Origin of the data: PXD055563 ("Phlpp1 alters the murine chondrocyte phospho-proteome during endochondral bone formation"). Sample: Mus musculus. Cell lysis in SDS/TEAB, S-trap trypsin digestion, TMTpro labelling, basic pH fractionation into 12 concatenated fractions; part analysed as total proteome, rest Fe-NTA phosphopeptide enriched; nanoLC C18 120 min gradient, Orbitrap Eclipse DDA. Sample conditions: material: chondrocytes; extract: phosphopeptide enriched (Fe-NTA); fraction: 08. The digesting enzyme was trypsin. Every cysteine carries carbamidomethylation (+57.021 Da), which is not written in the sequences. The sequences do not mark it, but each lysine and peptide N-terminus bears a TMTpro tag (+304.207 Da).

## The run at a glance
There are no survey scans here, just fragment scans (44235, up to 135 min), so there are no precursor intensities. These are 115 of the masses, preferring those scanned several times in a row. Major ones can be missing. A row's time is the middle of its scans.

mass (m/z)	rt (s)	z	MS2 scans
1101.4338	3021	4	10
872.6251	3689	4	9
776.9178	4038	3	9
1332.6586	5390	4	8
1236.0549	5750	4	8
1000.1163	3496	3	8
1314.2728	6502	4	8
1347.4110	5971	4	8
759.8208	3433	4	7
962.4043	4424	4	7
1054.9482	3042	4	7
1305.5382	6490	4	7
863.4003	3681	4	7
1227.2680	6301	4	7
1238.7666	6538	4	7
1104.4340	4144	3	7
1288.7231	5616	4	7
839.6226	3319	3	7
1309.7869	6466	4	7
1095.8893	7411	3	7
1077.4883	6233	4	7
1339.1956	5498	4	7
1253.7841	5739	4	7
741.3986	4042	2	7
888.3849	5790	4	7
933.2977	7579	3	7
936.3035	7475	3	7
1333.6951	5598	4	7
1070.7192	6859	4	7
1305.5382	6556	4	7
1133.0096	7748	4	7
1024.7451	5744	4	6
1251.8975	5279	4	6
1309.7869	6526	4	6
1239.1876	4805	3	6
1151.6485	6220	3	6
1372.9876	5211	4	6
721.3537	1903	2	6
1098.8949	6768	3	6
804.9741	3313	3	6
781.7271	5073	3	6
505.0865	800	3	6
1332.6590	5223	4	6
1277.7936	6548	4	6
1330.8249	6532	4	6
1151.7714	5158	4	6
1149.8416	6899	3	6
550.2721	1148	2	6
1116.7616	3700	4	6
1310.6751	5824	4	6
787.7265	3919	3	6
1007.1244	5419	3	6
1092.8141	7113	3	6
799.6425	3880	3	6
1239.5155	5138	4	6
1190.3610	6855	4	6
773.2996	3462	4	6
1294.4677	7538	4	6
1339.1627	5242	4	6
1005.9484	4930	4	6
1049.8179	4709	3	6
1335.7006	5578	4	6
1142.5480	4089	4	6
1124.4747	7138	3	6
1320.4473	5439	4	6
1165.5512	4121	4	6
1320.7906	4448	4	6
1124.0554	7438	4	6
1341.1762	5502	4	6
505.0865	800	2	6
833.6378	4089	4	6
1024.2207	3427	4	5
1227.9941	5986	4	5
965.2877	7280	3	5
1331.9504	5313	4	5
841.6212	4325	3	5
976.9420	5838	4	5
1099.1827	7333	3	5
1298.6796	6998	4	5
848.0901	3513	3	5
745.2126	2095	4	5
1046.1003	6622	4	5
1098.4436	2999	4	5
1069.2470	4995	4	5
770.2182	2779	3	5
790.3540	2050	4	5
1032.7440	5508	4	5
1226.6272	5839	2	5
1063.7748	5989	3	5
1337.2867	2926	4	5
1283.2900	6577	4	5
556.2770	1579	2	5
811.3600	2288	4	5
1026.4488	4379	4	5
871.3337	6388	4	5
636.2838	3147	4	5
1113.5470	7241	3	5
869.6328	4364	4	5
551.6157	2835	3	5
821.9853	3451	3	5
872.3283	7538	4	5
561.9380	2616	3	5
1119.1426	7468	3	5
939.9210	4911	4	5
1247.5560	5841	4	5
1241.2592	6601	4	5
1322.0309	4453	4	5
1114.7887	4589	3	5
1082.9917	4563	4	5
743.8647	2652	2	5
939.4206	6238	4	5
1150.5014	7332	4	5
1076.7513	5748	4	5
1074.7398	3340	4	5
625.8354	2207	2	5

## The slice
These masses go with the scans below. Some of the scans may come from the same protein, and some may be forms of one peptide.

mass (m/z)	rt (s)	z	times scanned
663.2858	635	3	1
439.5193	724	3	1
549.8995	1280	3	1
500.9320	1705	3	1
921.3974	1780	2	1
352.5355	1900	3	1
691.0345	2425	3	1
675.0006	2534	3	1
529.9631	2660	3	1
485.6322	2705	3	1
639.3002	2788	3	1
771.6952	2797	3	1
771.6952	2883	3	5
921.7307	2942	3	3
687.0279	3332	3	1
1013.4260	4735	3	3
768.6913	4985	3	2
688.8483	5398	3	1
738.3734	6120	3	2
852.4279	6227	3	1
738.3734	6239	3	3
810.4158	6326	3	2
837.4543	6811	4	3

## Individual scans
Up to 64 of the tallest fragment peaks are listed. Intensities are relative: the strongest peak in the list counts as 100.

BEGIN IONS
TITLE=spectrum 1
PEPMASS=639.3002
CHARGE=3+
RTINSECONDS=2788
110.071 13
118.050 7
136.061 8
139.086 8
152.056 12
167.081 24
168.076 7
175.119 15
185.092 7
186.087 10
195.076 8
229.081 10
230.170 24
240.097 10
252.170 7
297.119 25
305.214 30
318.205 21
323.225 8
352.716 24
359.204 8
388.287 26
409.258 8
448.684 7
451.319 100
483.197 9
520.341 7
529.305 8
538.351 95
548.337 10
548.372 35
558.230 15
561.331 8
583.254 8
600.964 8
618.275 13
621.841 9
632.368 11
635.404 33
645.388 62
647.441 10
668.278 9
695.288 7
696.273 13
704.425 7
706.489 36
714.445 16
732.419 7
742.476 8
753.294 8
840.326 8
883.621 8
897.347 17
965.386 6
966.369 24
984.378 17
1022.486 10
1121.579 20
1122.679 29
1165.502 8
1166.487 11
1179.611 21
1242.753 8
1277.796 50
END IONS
Potential peptides: unidentified

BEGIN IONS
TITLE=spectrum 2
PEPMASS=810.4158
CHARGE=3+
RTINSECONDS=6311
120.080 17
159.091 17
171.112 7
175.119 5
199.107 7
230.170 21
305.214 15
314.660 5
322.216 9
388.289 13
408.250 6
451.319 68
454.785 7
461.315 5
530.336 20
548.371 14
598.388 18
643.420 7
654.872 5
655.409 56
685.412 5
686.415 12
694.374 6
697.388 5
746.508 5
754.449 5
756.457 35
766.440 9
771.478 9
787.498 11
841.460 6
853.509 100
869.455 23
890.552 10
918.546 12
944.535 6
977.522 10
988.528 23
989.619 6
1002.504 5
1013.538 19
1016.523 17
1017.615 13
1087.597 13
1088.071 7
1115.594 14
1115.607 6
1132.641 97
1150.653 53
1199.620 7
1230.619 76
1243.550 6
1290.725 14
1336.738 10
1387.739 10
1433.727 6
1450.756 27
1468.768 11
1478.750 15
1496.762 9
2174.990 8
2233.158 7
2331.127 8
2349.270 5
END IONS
Potential peptides:
  RS[+79.9663]IQFVDWCPTGFK	secure, 99%
Protein: Tubulin alpha-1B chain (Tuba1b, P05213) (or a close relative)
Marked peaks: 451.319 [y1]; 598.388 [y2]; 655.409 [y3]; 756.457 [y4]; 853.509 [y5]; 1013.538 [y6]; 1199.620 [y7]; 461.315 [b1]; 314.660 [b2(2+)]; 869.455 [b4]; 1016.523 [b5]; 1115.594 [b6]; 1230.619 [b7]; 530.336 [b2-98]; 643.420 [b3-98]; 322.216 [b3-98(2+)]; 771.478 [b4-98]; 918.546 [b5-98]; 1017.615 [b6-98]; 1132.641 [b7-98]; 1478.750 [b9-98]; 841.460 [a4]; 988.528 [a5]; 1087.597 [a6]; 171.112 [internal PT-28]; 199.107 [internal PT]; 120.080 [Imm-F]; 159.091 [Imm-W]; 305.214 [cleaved tag]

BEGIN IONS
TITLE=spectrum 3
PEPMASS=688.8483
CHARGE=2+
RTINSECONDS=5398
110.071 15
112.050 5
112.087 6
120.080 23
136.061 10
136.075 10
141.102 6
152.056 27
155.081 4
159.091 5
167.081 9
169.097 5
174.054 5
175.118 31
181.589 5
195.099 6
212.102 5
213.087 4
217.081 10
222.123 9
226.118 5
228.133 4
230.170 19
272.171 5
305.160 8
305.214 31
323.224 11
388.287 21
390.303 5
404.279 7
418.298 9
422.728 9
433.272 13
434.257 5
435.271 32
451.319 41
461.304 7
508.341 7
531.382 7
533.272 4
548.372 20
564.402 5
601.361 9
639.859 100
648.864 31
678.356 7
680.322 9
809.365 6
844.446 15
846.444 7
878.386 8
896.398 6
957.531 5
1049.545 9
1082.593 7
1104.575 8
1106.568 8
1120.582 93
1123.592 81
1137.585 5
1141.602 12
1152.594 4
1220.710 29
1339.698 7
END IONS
Potential peptides:
  QVS[+79.9663]AGDLFR	secure, 99%
Protein: Epiplakin (Eppk1, Q8R0W0)
Marked peaks: 175.118 [y1]; 435.271 [y3]; 678.356 [y6]; 433.272 [b1]; 305.160 [y2-17]; 533.272 [y4-17]; 846.444 [y8-98]; 601.361 [b3-98]; 844.446 [b6-98]; 957.531 [b7-98]; 639.859 [precursor-98(2+)]; 680.322 [precursor-17(2+)]; 112.087 [Imm-R-17]; 120.080 [Imm-F]; 305.214 [cleaved tag]

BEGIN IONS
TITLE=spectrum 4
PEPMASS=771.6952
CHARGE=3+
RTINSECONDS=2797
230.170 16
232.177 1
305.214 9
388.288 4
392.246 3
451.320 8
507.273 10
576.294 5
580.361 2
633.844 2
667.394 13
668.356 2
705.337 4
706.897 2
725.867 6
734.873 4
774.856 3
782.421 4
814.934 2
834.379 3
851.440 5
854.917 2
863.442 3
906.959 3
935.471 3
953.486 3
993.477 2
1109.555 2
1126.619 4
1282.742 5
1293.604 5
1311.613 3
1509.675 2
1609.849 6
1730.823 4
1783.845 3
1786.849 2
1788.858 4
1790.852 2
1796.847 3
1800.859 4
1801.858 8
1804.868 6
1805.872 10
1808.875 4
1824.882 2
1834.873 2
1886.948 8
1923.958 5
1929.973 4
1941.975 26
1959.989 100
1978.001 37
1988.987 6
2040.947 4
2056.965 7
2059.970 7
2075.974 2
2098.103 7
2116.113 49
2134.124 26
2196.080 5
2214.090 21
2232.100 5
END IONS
Potential peptides:
  SDS[+79.9663]EEKS[+79.9663]DSEK	probable, 90%
Protein: Translocation protein SEC62 (Sec62, Q8BU14)
Marked peaks: 451.320 [y1]; 580.361 [y2]; 667.394 [y3]; 782.421 [y4]; 392.246 [b1]; 507.273 [b2]; 851.440 [y5-98]; 706.897 [y7-98(2+)]; 854.917 [y9-98(2+)]; 576.294 [b3-98]; 705.337 [b4-98]; 834.379 [b5-98]; 633.844 [b6-98(2+)]; 774.856 [b8-98(2+)]; 305.214 [cleaved tag]

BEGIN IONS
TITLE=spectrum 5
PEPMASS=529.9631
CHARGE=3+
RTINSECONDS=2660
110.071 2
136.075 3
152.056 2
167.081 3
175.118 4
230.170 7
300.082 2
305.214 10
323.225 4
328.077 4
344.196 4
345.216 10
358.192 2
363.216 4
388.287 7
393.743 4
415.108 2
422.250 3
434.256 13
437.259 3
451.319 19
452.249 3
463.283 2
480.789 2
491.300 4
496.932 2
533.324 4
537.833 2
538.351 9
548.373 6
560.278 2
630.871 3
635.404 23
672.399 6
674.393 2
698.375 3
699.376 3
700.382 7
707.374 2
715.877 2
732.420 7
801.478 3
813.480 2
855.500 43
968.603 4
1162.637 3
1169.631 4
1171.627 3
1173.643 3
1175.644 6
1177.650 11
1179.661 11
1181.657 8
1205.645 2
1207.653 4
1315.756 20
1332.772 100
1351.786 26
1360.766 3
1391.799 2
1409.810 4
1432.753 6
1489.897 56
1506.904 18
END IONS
Potential peptides:
  EVRPS[+79.9663]PSK	secure, 99%
Protein: Protein Jumonji (Jarid2, Q62315)
Marked peaks: 451.319 [y1]; 538.351 [y2]; 635.404 [y3]; 434.256 [b1]; 533.324 [b2]; 345.216 [b3(2+)]; 393.743 [b4(2+)]; 801.478 [y5-98]; 672.399 [b3-17]; 855.500 [b5-98]; 560.278 [b7-18(2+)]; 305.214 [cleaved tag]

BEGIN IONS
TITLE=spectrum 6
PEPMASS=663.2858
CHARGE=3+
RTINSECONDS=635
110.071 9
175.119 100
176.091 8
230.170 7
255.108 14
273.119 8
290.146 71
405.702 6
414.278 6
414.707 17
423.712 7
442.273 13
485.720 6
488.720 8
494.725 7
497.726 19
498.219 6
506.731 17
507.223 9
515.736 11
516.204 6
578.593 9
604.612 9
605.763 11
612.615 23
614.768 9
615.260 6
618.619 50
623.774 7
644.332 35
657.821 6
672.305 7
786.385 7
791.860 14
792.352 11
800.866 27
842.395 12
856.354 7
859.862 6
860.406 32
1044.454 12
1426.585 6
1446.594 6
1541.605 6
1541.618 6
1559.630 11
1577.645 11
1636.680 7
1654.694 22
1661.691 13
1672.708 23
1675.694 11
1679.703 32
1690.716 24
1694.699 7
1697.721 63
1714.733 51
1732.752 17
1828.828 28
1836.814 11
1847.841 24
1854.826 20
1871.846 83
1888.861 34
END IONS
Potential peptides:
  HSDTDS[+79.9663]DRREDDR	secure, 99%
Protein: Translocation protein SEC62 (Sec62, Q8BU14)
Marked peaks: 175.119 [y1]; 290.146 [y2]; 423.712 [y6(2+)]; 442.273 [b1]; 644.332 [b3]; 860.406 [b5]; 273.119 [y2-17]; 516.204 [y4-18]; 672.305 [y5-18]; 414.707 [y6-18(2+)]; 515.736 [y8-98(2+)]; 623.774 [y10-98(2+)]; 842.395 [b5-18]; 1044.454 [b7-98]; 800.866 [b11-98(2+)]; 414.278 [a1]; 110.071 [Imm-H]

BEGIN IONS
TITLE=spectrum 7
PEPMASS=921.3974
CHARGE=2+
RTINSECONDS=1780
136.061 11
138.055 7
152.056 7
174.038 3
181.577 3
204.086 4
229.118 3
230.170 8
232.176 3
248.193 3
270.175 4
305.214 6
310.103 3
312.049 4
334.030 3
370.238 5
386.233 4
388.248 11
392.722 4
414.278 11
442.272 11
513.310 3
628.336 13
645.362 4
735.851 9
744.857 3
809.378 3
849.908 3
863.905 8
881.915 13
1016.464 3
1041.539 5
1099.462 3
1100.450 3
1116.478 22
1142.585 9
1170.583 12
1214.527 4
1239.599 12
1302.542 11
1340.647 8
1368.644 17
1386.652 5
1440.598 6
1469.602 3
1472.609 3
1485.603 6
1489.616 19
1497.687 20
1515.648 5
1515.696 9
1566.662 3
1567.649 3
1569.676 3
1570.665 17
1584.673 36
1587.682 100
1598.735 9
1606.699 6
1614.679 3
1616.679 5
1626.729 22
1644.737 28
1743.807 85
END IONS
Potential peptides:
  HADREQES[+79.9663]EEEV	secure, 99%
Protein: Transmembrane protein 45A (Tmem45a, Q60774)
Marked peaks: 442.272 [b1]; 513.310 [b2]; 628.336 [b3]; 1041.539 [b6]; 1170.583 [b7]; 229.118 [y2-18]; 1116.478 [y9-98]; 1302.542 [y11-98]; 1239.599 [b8-98]; 1368.644 [b9-98]; 1497.687 [b10-98]; 1626.729 [b11-98]; 414.278 [a1]; 1142.585 [a7]; 305.214 [cleaved tag]

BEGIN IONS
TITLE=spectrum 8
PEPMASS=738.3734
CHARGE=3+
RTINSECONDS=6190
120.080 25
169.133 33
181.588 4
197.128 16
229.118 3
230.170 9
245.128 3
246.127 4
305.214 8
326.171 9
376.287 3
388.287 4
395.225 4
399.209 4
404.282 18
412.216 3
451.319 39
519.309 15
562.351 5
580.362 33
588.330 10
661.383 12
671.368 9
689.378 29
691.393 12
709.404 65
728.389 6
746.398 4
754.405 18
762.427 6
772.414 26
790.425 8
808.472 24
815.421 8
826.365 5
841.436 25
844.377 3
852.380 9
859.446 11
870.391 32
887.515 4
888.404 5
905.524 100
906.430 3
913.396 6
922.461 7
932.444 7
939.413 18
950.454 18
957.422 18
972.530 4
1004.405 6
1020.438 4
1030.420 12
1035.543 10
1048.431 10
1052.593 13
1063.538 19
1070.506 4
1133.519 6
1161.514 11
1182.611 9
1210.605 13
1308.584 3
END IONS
Potential peptides:
  VDS[+79.9663]TTCLFPVEEK	probable, 90%
  VDST[+79.9663]TCLFPVEEK	outside chance, 5%
Positional isomers that this scan does not fully resolve.
Protein: Glutamine--fructose-6-phosphate aminotransferase [isomerizing] 1 (Gfpt1, P47856)
Marked peaks, taking the likeliest candidate: 451.319 [y1]; 580.362 [y2]; 709.404 [y3]; 808.472 [y4]; 905.524 [y5]; 1052.593 [y6]; 404.282 [b1]; 519.309 [b2]; 888.404 [b5]; 1048.431 [b6]; 1161.514 [b7]; 1308.584 [b8]; 562.351 [y2-18]; 691.393 [y3-18]; 887.515 [y5-18]; 588.330 [b3-98]; 689.378 [b4-98]; 790.425 [b5-98]; 870.391 [b5-18]; 950.454 [b6-98]; 1030.420 [b6-18]; 1063.538 [b7-98]; 1210.605 [b8-98]; 376.287 [a1]; 1020.438 [a6]; 1133.519 [a7]; 169.133 [internal PV-28]; 197.128 [internal PV]; 229.118 [internal VE]; 245.128 [internal FP]; 326.171 [internal PVE]; 120.080 [Imm-F]; 305.214 [cleaved tag]

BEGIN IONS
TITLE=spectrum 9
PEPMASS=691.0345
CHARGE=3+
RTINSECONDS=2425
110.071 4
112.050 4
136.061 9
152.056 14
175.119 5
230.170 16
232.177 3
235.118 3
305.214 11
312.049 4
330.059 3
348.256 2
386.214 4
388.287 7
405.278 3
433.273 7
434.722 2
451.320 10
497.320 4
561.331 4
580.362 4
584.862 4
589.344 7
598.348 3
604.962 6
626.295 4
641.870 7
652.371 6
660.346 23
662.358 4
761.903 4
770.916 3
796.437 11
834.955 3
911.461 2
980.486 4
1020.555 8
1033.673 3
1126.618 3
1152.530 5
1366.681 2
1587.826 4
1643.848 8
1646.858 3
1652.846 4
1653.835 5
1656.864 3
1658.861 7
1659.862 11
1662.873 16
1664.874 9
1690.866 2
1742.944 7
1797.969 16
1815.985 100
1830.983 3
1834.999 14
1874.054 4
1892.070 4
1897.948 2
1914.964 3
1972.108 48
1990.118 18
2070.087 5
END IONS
Potential peptides:
  QQKS[+79.9663]DSEEK	probable, 90%
Protein: Translocation protein SEC62 (Sec62, Q8BU14)
Marked peaks: 451.320 [y1]; 580.362 [y2]; 796.437 [y4]; 911.461 [y5]; 433.273 [b1]; 561.331 [b2]; 497.320 [b3(2+)]; 980.486 [y6-98]; 589.344 [b5-98(2+)]; 761.903 [b8-98(2+)]; 405.278 [a1]; 305.214 [cleaved tag]

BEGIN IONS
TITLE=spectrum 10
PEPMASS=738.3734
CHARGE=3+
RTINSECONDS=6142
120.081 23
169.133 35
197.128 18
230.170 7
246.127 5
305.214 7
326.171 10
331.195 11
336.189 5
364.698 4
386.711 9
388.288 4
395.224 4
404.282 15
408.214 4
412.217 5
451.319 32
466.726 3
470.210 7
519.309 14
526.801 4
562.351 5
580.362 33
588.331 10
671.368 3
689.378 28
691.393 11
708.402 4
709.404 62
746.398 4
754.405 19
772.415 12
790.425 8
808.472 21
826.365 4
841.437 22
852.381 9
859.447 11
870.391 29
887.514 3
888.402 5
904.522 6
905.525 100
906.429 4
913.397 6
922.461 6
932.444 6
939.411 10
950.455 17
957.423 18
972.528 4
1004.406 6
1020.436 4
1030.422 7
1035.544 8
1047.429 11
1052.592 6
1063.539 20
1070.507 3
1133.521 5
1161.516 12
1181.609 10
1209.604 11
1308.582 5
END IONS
The same precursor as scan 8. Recurring here: that scan's b7, b8, y1, y2, y3, y4, y5 and y6.
Potential peptides:
  VDS[+79.9663]TTCLFPVEEK	probable, 90%
  VDST[+79.9663]TCLFPVEEK	outside chance, 5%
Positional isomers that this scan does not fully resolve.
Protein: Glutamine--fructose-6-phosphate aminotransferase [isomerizing] 1 (Gfpt1, P47856)
Marked peaks, taking the likeliest candidate: 451.319 [y1]; 580.362 [y2]; 709.404 [y3]; 808.472 [y4]; 905.525 [y5]; 1052.592 [y6]; 526.801 [y6(2+)]; 404.282 [b1]; 519.309 [b2]; 888.402 [b5]; 1161.516 [b7]; 1308.582 [b8]; 562.351 [y2-18]; 691.393 [y3-18]; 887.514 [y5-18]; 588.331 [b3-98]; 689.378 [b4-98]; 790.425 [b5-98]; 870.391 [b5-18]; 950.455 [b6-98]; 1030.422 [b6-18]; 1063.539 [b7-98]; 1133.521 [a7]; 169.133 [internal PV-28]; 197.128 [internal PV]; 326.171 [internal PVE]; 120.081 [Imm-F]; 305.214 [cleaved tag]

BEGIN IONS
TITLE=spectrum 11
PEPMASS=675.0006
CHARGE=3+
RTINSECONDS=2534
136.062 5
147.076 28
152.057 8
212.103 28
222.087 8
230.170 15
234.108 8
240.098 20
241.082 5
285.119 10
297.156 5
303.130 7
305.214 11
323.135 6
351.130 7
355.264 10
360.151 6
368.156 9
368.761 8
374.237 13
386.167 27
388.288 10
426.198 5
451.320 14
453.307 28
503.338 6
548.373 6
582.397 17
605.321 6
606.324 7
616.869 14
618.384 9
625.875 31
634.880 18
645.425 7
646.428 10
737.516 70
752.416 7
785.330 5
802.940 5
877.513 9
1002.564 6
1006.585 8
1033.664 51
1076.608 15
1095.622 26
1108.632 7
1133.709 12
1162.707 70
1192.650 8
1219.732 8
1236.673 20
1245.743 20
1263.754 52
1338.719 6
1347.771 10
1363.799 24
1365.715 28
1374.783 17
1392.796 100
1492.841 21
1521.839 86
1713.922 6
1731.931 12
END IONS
Potential peptides:
  KPAQETEETS[+79.9663]SQ	uncertain, 60%
  KPAQETEET[+79.9663]SSQ	outside chance, 30%
  KPAQET[+79.9663]EETSSQ	outside chance, 5%
Positional isomers that this scan does not fully resolve.
Protein: High mobility group protein HMGI-C (Hmga2, P52927)
Marked peaks, taking the likeliest candidate: 147.076 [y1]; 234.108 [y2]; 737.516 [b1]; 453.307 [b3(2+)]; 1033.664 [b4]; 1162.707 [b5]; 1263.754 [b6]; 1392.796 [b7]; 1521.839 [b8]; 303.130 [y3-98]; 1245.743 [b6-18]; 1374.783 [b7-18]; 752.416 [b8-18(2+)]; 802.940 [b9-18(2+)]; 297.156 [internal PAQ]; 426.198 [internal PAQE]; 305.214 [cleaved tag]

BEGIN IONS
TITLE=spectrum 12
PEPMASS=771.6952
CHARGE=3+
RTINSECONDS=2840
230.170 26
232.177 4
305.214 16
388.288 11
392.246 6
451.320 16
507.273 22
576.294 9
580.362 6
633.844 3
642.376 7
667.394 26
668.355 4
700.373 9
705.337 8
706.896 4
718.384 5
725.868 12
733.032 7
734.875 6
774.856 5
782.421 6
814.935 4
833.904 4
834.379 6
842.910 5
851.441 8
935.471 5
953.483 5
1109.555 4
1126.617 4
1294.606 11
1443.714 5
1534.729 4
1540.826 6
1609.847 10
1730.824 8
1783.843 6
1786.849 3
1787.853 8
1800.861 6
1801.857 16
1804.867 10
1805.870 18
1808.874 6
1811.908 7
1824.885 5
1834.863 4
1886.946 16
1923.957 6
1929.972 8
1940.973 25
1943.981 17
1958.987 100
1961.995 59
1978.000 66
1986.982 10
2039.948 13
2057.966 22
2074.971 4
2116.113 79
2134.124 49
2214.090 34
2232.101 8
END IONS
Same precursor as scan 4. Recurring here: scan 4's b1, b2, y1, y2, y3 and y4.
Potential peptides:
  SDS[+79.9663]EEKS[+79.9663]DSEK	probable, 90%
Protein: Translocation protein SEC62 (Sec62, Q8BU14)
Marked peaks: 451.320 [y1]; 580.362 [y2]; 667.394 [y3]; 782.421 [y4]; 392.246 [b1]; 507.273 [b2]; 851.441 [y5-98]; 642.376 [y6-98(2+)]; 706.896 [y7-98(2+)]; 576.294 [b3-98]; 705.337 [b4-98]; 834.379 [b5-98]; 633.844 [b6-98(2+)]; 774.856 [b8-98(2+)]; 305.214 [cleaved tag]

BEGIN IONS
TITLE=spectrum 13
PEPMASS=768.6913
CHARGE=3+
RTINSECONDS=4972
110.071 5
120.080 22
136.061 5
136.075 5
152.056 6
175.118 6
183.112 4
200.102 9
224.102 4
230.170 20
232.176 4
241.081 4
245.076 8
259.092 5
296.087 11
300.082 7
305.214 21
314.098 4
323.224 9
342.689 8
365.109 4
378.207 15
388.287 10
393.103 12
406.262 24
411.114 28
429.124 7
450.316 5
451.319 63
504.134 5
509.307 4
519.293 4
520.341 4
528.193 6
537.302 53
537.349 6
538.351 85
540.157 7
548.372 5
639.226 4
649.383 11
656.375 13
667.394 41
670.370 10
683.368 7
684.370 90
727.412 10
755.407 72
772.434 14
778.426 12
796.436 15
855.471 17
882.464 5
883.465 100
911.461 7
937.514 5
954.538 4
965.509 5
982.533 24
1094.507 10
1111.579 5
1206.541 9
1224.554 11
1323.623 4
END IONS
Potential peptides:
  TMFAQVES[+79.9663]DDEESK	secure, 99%
Protein: WD repeat-containing protein 70 (Wdr70, Q3TWF6)
Marked peaks: 451.319 [y1]; 538.351 [y2]; 667.394 [y3]; 796.436 [y4]; 911.461 [y5]; 406.262 [b1]; 537.302 [b2]; 684.370 [b3]; 755.407 [b4]; 883.465 [b5]; 982.533 [b6]; 1111.579 [b7]; 520.341 [y2-18]; 649.383 [y3-18]; 778.426 [y4-18]; 1224.554 [y8-98]; 1323.623 [y9-98]; 519.293 [b2-18]; 965.509 [b6-17]; 509.307 [a2]; 656.375 [a3]; 727.412 [a4]; 855.471 [a5]; 954.538 [a6]; 200.102 [internal AQ]; 241.081 [internal EE-18]; 245.076 [internal DE]; 259.092 [internal EE]; 120.080 [Imm-F]; 305.214 [cleaved tag]

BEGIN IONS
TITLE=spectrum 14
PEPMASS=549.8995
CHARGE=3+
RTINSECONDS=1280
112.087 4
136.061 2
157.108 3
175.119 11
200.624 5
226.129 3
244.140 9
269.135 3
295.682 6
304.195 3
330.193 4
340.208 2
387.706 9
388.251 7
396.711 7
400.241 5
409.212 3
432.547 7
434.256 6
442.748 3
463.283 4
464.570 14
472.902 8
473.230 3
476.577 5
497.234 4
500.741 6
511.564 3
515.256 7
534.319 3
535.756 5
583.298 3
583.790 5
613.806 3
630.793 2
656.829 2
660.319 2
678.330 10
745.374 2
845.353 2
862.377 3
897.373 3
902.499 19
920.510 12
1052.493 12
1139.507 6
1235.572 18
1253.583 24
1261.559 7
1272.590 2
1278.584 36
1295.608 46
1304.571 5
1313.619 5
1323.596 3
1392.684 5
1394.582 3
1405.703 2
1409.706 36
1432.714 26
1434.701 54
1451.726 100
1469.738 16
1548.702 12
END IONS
Potential peptides:
  ERS[+79.9663]DYDRS[+79.9663]R	probable, 90%
Protein: Serrate RNA effector molecule homolog (Srrt, Q99MR6)
Marked peaks: 175.119 [y1]; 434.256 [b1]; 295.682 [b2(2+)]; 157.108 [y1-18]; 244.140 [y2-98]; 400.241 [y3-98]; 200.624 [y3-98(2+)]; 678.330 [y5-98]; 330.193 [b3-98(2+)]; 387.706 [b4-98(2+)]; 1052.493 [b6-98]; 112.087 [Imm-R-17]

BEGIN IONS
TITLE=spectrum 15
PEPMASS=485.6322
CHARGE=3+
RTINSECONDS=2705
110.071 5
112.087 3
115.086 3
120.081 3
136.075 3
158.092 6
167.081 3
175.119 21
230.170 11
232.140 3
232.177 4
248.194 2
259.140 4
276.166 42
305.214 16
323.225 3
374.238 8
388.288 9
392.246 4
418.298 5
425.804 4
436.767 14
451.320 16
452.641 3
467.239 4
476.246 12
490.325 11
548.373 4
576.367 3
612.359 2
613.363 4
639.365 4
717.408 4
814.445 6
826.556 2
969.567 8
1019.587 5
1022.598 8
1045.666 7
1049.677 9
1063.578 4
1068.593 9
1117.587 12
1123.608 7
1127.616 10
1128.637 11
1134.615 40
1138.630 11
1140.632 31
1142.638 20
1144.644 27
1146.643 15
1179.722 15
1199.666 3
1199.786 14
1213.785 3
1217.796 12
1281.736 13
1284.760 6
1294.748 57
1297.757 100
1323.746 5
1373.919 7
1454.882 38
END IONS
Potential peptides:
  LKEAETR	secure, 98%
Protein: Tropomyosin alpha-1 chain (Tpm1, P58771) (or a close relative)
Marked peaks: 175.119 [y1]; 276.166 [y2]; 476.246 [y4]; 418.298 [b1]; 425.804 [b2(2+)]; 490.325 [b3(2+)]; 1179.722 [b5]; 158.092 [y1-17]; 259.140 [y2-17]; 1019.587 [y6-18]; 1454.882 [precursor]; 112.087 [Imm-R-17]; 305.214 [cleaved tag]

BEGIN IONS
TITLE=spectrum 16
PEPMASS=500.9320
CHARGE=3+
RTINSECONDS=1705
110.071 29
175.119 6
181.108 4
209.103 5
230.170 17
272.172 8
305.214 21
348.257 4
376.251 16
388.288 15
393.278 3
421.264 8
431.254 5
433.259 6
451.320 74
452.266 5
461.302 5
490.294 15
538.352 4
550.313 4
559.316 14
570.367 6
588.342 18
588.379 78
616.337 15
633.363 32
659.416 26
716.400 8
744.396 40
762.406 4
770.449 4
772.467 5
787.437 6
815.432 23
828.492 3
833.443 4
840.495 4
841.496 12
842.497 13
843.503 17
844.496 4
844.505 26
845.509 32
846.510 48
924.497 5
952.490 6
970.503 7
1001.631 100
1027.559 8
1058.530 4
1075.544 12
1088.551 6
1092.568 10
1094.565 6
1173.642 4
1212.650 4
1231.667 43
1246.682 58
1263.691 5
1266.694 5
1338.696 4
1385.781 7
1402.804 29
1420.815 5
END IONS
Potential peptides:
  ANS[+79.9663]GQAHK	secure, 99%
Protein: Angiomotin-like protein 1 (Amotl1, Q9D4H4)
Marked peaks: 451.320 [y1]; 588.379 [y2]; 659.416 [y3]; 844.496 [y5]; 376.251 [b1]; 490.294 [b2]; 570.367 [y2-18]; 770.449 [y4-17]; 1027.559 [y7-98]; 559.316 [b3-98]; 616.337 [b4-98]; 744.396 [b5-98]; 815.432 [b6-98]; 952.490 [b7-98]; 348.257 [a1]; 110.071 [Imm-H]; 305.214 [cleaved tag]

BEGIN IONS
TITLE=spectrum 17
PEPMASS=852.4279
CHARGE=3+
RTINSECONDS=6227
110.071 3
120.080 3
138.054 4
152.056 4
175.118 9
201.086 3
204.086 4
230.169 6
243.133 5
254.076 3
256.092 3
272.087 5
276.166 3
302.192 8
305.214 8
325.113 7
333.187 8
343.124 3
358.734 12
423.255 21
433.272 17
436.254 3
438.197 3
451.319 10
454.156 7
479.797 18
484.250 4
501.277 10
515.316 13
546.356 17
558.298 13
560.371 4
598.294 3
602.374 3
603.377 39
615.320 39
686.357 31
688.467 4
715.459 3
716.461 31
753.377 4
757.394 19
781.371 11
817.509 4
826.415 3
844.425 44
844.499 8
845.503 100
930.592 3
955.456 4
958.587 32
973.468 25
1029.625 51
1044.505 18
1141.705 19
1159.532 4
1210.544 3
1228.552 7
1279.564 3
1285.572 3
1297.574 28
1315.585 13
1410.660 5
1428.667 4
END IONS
Potential peptides:
  QLGLELALSS[+79.9663]DAESAAGGPAGTR	favoured, 75%
  QLGLELALS[+79.9663]SDAESAAGGPAGTR	outside chance, 20%
Positional isomers that this scan does not fully resolve.
Protein: Microtubule cross-linking factor 2 (Mtcl2, E1U8D0)
Marked peaks, taking the likeliest candidate: 175.118 [y1]; 276.166 [y2]; 333.187 [y3]; 501.277 [y5]; 558.298 [y6]; 615.320 [y7]; 686.357 [y8]; 757.394 [y9]; 844.425 [y10]; 973.468 [y11]; 1044.505 [y12]; 1159.532 [y13]; 433.272 [b1]; 546.356 [b2]; 603.377 [b3]; 716.461 [b4]; 845.503 [b5]; 958.587 [b6]; 1029.625 [b7]; 484.250 [y5-17]; 598.294 [y7-17]; 826.415 [y10-18]; 955.456 [y11-18]; 1228.552 [y14-98]; 1315.585 [y15-98]; 1428.667 [y16-98]; 688.467 [a4]; 817.509 [a5]; 930.592 [a6]; 201.086 [internal AE]; 243.133 [internal LE]; 305.214 [cleaved tag]

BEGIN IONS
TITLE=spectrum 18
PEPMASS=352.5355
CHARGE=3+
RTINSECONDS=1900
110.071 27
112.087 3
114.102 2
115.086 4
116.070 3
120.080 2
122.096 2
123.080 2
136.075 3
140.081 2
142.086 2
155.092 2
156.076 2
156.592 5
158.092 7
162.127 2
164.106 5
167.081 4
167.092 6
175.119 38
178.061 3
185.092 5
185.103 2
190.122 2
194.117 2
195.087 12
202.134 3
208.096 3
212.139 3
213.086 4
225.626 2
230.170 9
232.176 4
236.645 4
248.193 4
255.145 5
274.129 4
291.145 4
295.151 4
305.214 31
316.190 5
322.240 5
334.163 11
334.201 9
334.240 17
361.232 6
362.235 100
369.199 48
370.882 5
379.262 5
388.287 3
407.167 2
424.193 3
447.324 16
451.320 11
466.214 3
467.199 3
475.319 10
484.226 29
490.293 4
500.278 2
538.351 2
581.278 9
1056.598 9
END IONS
Potential peptides:
  GIPDGHR	secure, 99%
Protein: Catalase (Cat, P24270) (or a close relative)
Marked peaks: 175.119 [y1]; 156.592 [y2(2+)]; 369.199 [y3]; 185.103 [y3(2+)]; 484.226 [y4]; 581.278 [y5]; 291.145 [y5(2+)]; 362.235 [b1]; 475.319 [b2]; 158.092 [y1-17]; 295.151 [y2-17]; 466.214 [y4-18]; 467.199 [y4-17]; 334.240 [a1]; 447.324 [a2]; 167.092 [internal GH-28]; 185.092 [internal PD-28]; 195.087 [internal GH]; 213.086 [internal PD]; 407.167 [internal PDGH]; 110.071 [Imm-H]; 112.087 [Imm-R-17]; 305.214 [cleaved tag]

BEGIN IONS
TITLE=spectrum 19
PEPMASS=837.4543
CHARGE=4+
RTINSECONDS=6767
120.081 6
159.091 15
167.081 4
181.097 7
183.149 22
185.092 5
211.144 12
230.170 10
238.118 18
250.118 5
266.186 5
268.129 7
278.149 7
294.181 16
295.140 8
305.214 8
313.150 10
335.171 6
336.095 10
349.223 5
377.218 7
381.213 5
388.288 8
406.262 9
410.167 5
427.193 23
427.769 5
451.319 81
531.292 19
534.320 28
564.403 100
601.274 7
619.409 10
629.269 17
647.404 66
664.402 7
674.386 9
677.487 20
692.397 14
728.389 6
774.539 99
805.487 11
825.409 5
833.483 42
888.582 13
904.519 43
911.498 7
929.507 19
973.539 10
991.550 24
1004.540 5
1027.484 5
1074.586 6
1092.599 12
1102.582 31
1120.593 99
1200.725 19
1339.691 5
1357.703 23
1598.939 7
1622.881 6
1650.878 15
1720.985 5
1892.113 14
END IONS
Potential peptides:
  TQLWASEPGT[+79.9663]PPVPTSLPSQNPILK	secure, 98%
Protein: Serrate RNA effector molecule homolog (Srrt, Q99MR6)
Marked peaks: 451.319 [y1]; 564.403 [y2]; 677.487 [y3]; 774.539 [y4]; 888.582 [y5]; 1200.725 [y8]; 1598.939 [y12]; 1892.113 [y15]; 406.262 [b1]; 534.320 [b2]; 647.404 [b3]; 833.483 [b4]; 904.519 [b5]; 991.550 [b6]; 1120.593 [b7]; 973.539 [b6-18]; 1102.582 [b7-18]; 1357.703 [b10-98]; 1650.878 [b13-98]; 619.409 [a3]; 805.487 [a4]; 1092.599 [a7]; 167.081 [internal PS-18]; 183.149 [internal LP-28]; 185.092 [internal PS]; 211.144 [internal LP]; 294.181 [internal PPV]; 295.140 [internal PSQ-18]; 313.150 [internal PSQ]; 336.095 [internal PGT[+79.9663]]; 427.193 [internal PSQN]; 629.269 [internal PGT[+79.9663]PPV]; 159.091 [Imm-W]; 305.214 [cleaved tag]

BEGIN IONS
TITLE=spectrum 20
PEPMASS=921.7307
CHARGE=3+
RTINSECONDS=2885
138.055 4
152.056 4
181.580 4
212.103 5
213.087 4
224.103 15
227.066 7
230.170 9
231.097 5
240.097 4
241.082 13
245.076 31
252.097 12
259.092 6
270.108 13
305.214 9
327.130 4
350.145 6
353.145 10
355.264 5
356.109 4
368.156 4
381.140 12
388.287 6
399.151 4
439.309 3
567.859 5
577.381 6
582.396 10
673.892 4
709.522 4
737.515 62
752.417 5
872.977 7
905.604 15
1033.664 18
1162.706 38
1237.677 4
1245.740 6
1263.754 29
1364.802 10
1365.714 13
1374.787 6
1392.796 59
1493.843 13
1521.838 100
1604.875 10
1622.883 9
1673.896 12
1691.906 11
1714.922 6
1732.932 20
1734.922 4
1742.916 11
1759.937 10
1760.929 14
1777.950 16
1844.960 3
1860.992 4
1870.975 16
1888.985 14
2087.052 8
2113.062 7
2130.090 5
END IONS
Potential peptides:
  KPAQETEETS[+79.9663]SQES[+79.9663]AEED	uncertain, 40%
  KPAQETEETS[+79.9663]S[+79.9663]QESAEED	outside chance, 35%
  KPAQETEETSS[+79.9663]QES[+79.9663]AEED	outside chance, 20%
Positional isomers that this scan does not fully resolve.
Protein: High mobility group protein HMGI-C (Hmga2, P52927)
Marked peaks, taking the likeliest candidate: 737.515 [b1]; 905.604 [b3]; 1033.664 [b4]; 1162.706 [b5]; 1263.754 [b6]; 1392.796 [b7]; 1521.838 [b8]; 1622.883 [b9]; 245.076 [y2-18]; 1245.740 [b6-18]; 1374.787 [b7-18]; 752.417 [b8-18(2+)]; 1604.875 [b9-18]; 1691.906 [b10-98]; 709.522 [a1]; 1364.802 [a7]; 1493.843 [a8]; 213.087 [internal ET-18]; 231.097 [internal ET]; 241.082 [internal EE-18]; 259.092 [internal EE]; 305.214 [cleaved tag]

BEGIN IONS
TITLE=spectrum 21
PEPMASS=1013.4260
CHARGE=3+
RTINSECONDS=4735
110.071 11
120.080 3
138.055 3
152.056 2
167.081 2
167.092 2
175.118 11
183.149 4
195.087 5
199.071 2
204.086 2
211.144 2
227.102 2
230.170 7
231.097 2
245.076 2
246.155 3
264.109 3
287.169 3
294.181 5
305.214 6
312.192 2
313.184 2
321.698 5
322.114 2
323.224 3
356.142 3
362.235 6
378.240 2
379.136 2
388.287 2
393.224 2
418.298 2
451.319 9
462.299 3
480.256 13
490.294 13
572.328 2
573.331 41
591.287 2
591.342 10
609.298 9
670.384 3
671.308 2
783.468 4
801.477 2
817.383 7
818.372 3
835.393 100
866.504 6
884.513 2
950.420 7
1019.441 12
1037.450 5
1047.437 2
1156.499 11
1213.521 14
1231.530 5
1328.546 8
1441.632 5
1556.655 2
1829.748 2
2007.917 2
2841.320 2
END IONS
Potential peptides:
  GQT[+79.9663]PLTEGSEDLDGHS[+79.9663]DPEESFAR	probable, 95%
Protein: Reticulophagy regulator 3 (Retreg3, Q9CQV4)
Marked peaks: 175.118 [y1]; 246.155 [y2]; 393.224 [y3]; 480.256 [y4]; 609.298 [y5]; 835.393 [y7]; 950.420 [y8]; 362.235 [b1]; 490.294 [b2]; 671.308 [b3]; 591.287 [y5-18]; 817.383 [y7-18]; 818.372 [y7-17]; 1019.441 [y9-98]; 1156.499 [y10-98]; 1213.521 [y11-98]; 1328.546 [y12-98]; 1441.632 [y13-98]; 1556.655 [y14-98]; 1829.748 [y17-98]; 573.331 [b3-98]; 670.384 [b4-98]; 783.468 [b5-98]; 884.513 [b6-98]; 462.299 [a2]; 167.092 [internal GH-28]; 183.149 [internal PL-28]; 195.087 [internal GH]; 211.144 [internal PL]; 227.102 [internal PE]; 231.097 [internal TE]; 245.076 [internal ED]; 294.181 [internal PLT-18]; 312.192 [internal PLT]; 356.142 [internal PEE]; 110.071 [Imm-H]; 120.080 [Imm-F]; 305.214 [cleaved tag]

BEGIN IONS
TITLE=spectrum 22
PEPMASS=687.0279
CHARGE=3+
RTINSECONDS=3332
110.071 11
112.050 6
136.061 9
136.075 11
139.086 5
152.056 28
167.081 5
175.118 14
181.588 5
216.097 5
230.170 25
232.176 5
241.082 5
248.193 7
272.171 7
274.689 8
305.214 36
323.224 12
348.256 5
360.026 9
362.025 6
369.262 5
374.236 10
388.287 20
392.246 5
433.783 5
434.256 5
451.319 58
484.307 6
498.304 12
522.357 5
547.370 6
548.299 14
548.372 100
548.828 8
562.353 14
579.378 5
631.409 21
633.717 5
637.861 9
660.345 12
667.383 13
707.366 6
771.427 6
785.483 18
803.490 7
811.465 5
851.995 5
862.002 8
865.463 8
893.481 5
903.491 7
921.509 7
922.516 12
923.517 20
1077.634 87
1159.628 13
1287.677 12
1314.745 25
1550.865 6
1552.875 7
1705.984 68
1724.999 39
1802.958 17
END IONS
Potential peptides:
  KEET[+79.9663]PGT[+79.9663]PK	secure, 99%
Protein: Translocation protein SEC62 (Sec62, Q8BU14)
Marked peaks: 451.319 [y1]; 548.372 [y2]; 274.689 [y2(2+)]; 369.262 [b1(2+)]; 433.783 [b2(2+)]; 498.304 [b3(2+)]; 631.409 [y3-98]; 785.483 [y5-98]; 707.366 [b7-98(2+)]; 305.214 [cleaved tag]

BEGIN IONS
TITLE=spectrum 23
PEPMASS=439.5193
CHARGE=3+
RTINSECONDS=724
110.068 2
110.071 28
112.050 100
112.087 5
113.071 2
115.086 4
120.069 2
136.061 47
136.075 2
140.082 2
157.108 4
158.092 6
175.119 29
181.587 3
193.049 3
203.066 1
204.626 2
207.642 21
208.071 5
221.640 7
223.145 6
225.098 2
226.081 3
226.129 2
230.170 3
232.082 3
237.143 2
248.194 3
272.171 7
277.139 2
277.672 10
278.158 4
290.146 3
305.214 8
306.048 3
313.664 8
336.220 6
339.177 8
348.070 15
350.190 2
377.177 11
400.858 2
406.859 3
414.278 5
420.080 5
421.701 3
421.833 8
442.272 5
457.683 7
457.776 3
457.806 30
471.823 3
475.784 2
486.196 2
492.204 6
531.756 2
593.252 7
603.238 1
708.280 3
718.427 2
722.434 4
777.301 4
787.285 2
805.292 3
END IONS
Compared with scan 6, this peptide measures about 671.30 Da lighter. Shared peaks include that scan's b1, y1 and y2.
Potential peptides:
  HS[+79.9663]DTDSDR	secure, 99%
Protein: Translocation protein SEC62 (Sec62, Q8BU14)
Marked peaks: 175.119 [y1]; 290.146 [y2]; 377.177 [y3]; 492.204 [y4]; 593.252 [y5]; 708.280 [y6]; 442.272 [b1]; 221.640 [b1(2+)]; 157.108 [y1-18]; 158.092 [y1-17]; 777.301 [y7-98]; 313.664 [b3-98(2+)]; 421.701 [b5-98(2+)]; 414.278 [a1]; 406.859 [precursor-98(3+)]; 110.071 [Imm-H]; 112.087 [Imm-R-17]; 305.214 [cleaved tag]

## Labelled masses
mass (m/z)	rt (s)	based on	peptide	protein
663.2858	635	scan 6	HSDTDS[+79.9663]DRREDDR	Sec62
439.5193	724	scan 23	HS[+79.9663]DTDSDR	Sec62
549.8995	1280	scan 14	ERS[+79.9663]DYDRS[+79.9663]R	Srrt
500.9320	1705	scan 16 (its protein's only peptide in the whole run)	ANS[+79.9663]GQAHK	Amotl1 (rests on one peptide)
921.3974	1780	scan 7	HADREQES[+79.9663]EEEV	Tmem45a
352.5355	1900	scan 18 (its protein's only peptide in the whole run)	GIPDGHR	Cat (or a close relative) (rests on one peptide)
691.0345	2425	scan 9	QQKS[+79.9663]DSEEK	Sec62
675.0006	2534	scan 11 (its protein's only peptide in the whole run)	KPAQETEETS[+79.9663]SQ (site uncertain)	Hmga2 (rests on one peptide)
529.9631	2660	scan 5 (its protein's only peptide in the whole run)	EVRPS[+79.9663]PSK	Jarid2 (rests on one peptide)
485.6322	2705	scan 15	LKEAETR	Tpm1 (or a close relative)
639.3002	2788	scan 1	unlabelled	-
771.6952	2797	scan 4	SDS[+79.9663]EEKS[+79.9663]DSEK	Sec62
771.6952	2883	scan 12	SDS[+79.9663]EEKS[+79.9663]DSEK	Sec62
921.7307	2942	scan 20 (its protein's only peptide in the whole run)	KPAQETEETS[+79.9663]SQES[+79.9663]AEED (site uncertain)	Hmga2 (rests on one peptide)
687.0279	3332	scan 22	KEET[+79.9663]PGT[+79.9663]PK	Sec62
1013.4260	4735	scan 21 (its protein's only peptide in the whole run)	GQT[+79.9663]PLTEGSEDLDGHS[+79.9663]DPEESFAR	Retreg3 (rests on one peptide)
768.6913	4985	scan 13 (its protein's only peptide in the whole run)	TMFAQVES[+79.9663]DDEESK	Wdr70 (rests on one peptide)
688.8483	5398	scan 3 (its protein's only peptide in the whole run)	QVS[+79.9663]AGDLFR	Eppk1 (rests on one peptide)
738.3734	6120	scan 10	VDS[+79.9663]TTCLFPVEEK (site uncertain)	Gfpt1
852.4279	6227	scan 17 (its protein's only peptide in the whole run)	QLGLELALSS[+79.9663]DAESAAGGPAGTR (site uncertain)	Mtcl2 (rests on one peptide)
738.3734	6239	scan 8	VDS[+79.9663]TTCLFPVEEK (site uncertain)	Gfpt1
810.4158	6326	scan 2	RS[+79.9663]IQFVDWCPTGFK	Tuba1b (or a close relative)
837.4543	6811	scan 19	TQLWASEPGT[+79.9663]PPVPTSLPSQNPILK	Srrt

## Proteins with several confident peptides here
- Scans 4, 6, 9, 12, 22 and 23: 5 peptides of Translocation protein SEC62 (Sec62, Q8BU14). These scans cover residues 152-160, 304-317 and 340-352 of its 398 residues.
- Scans 11 and 20: 2 peptides of High mobility group protein HMGI-C (Hmga2, P52927). These scans cover residues 91-108 of its 108 residues.
- Scans 14 and 19: 2 peptides of Serrate RNA effector molecule homolog (Srrt, Q99MR6). These scans cover residues 19-27 and 534-558 of its 875 residues.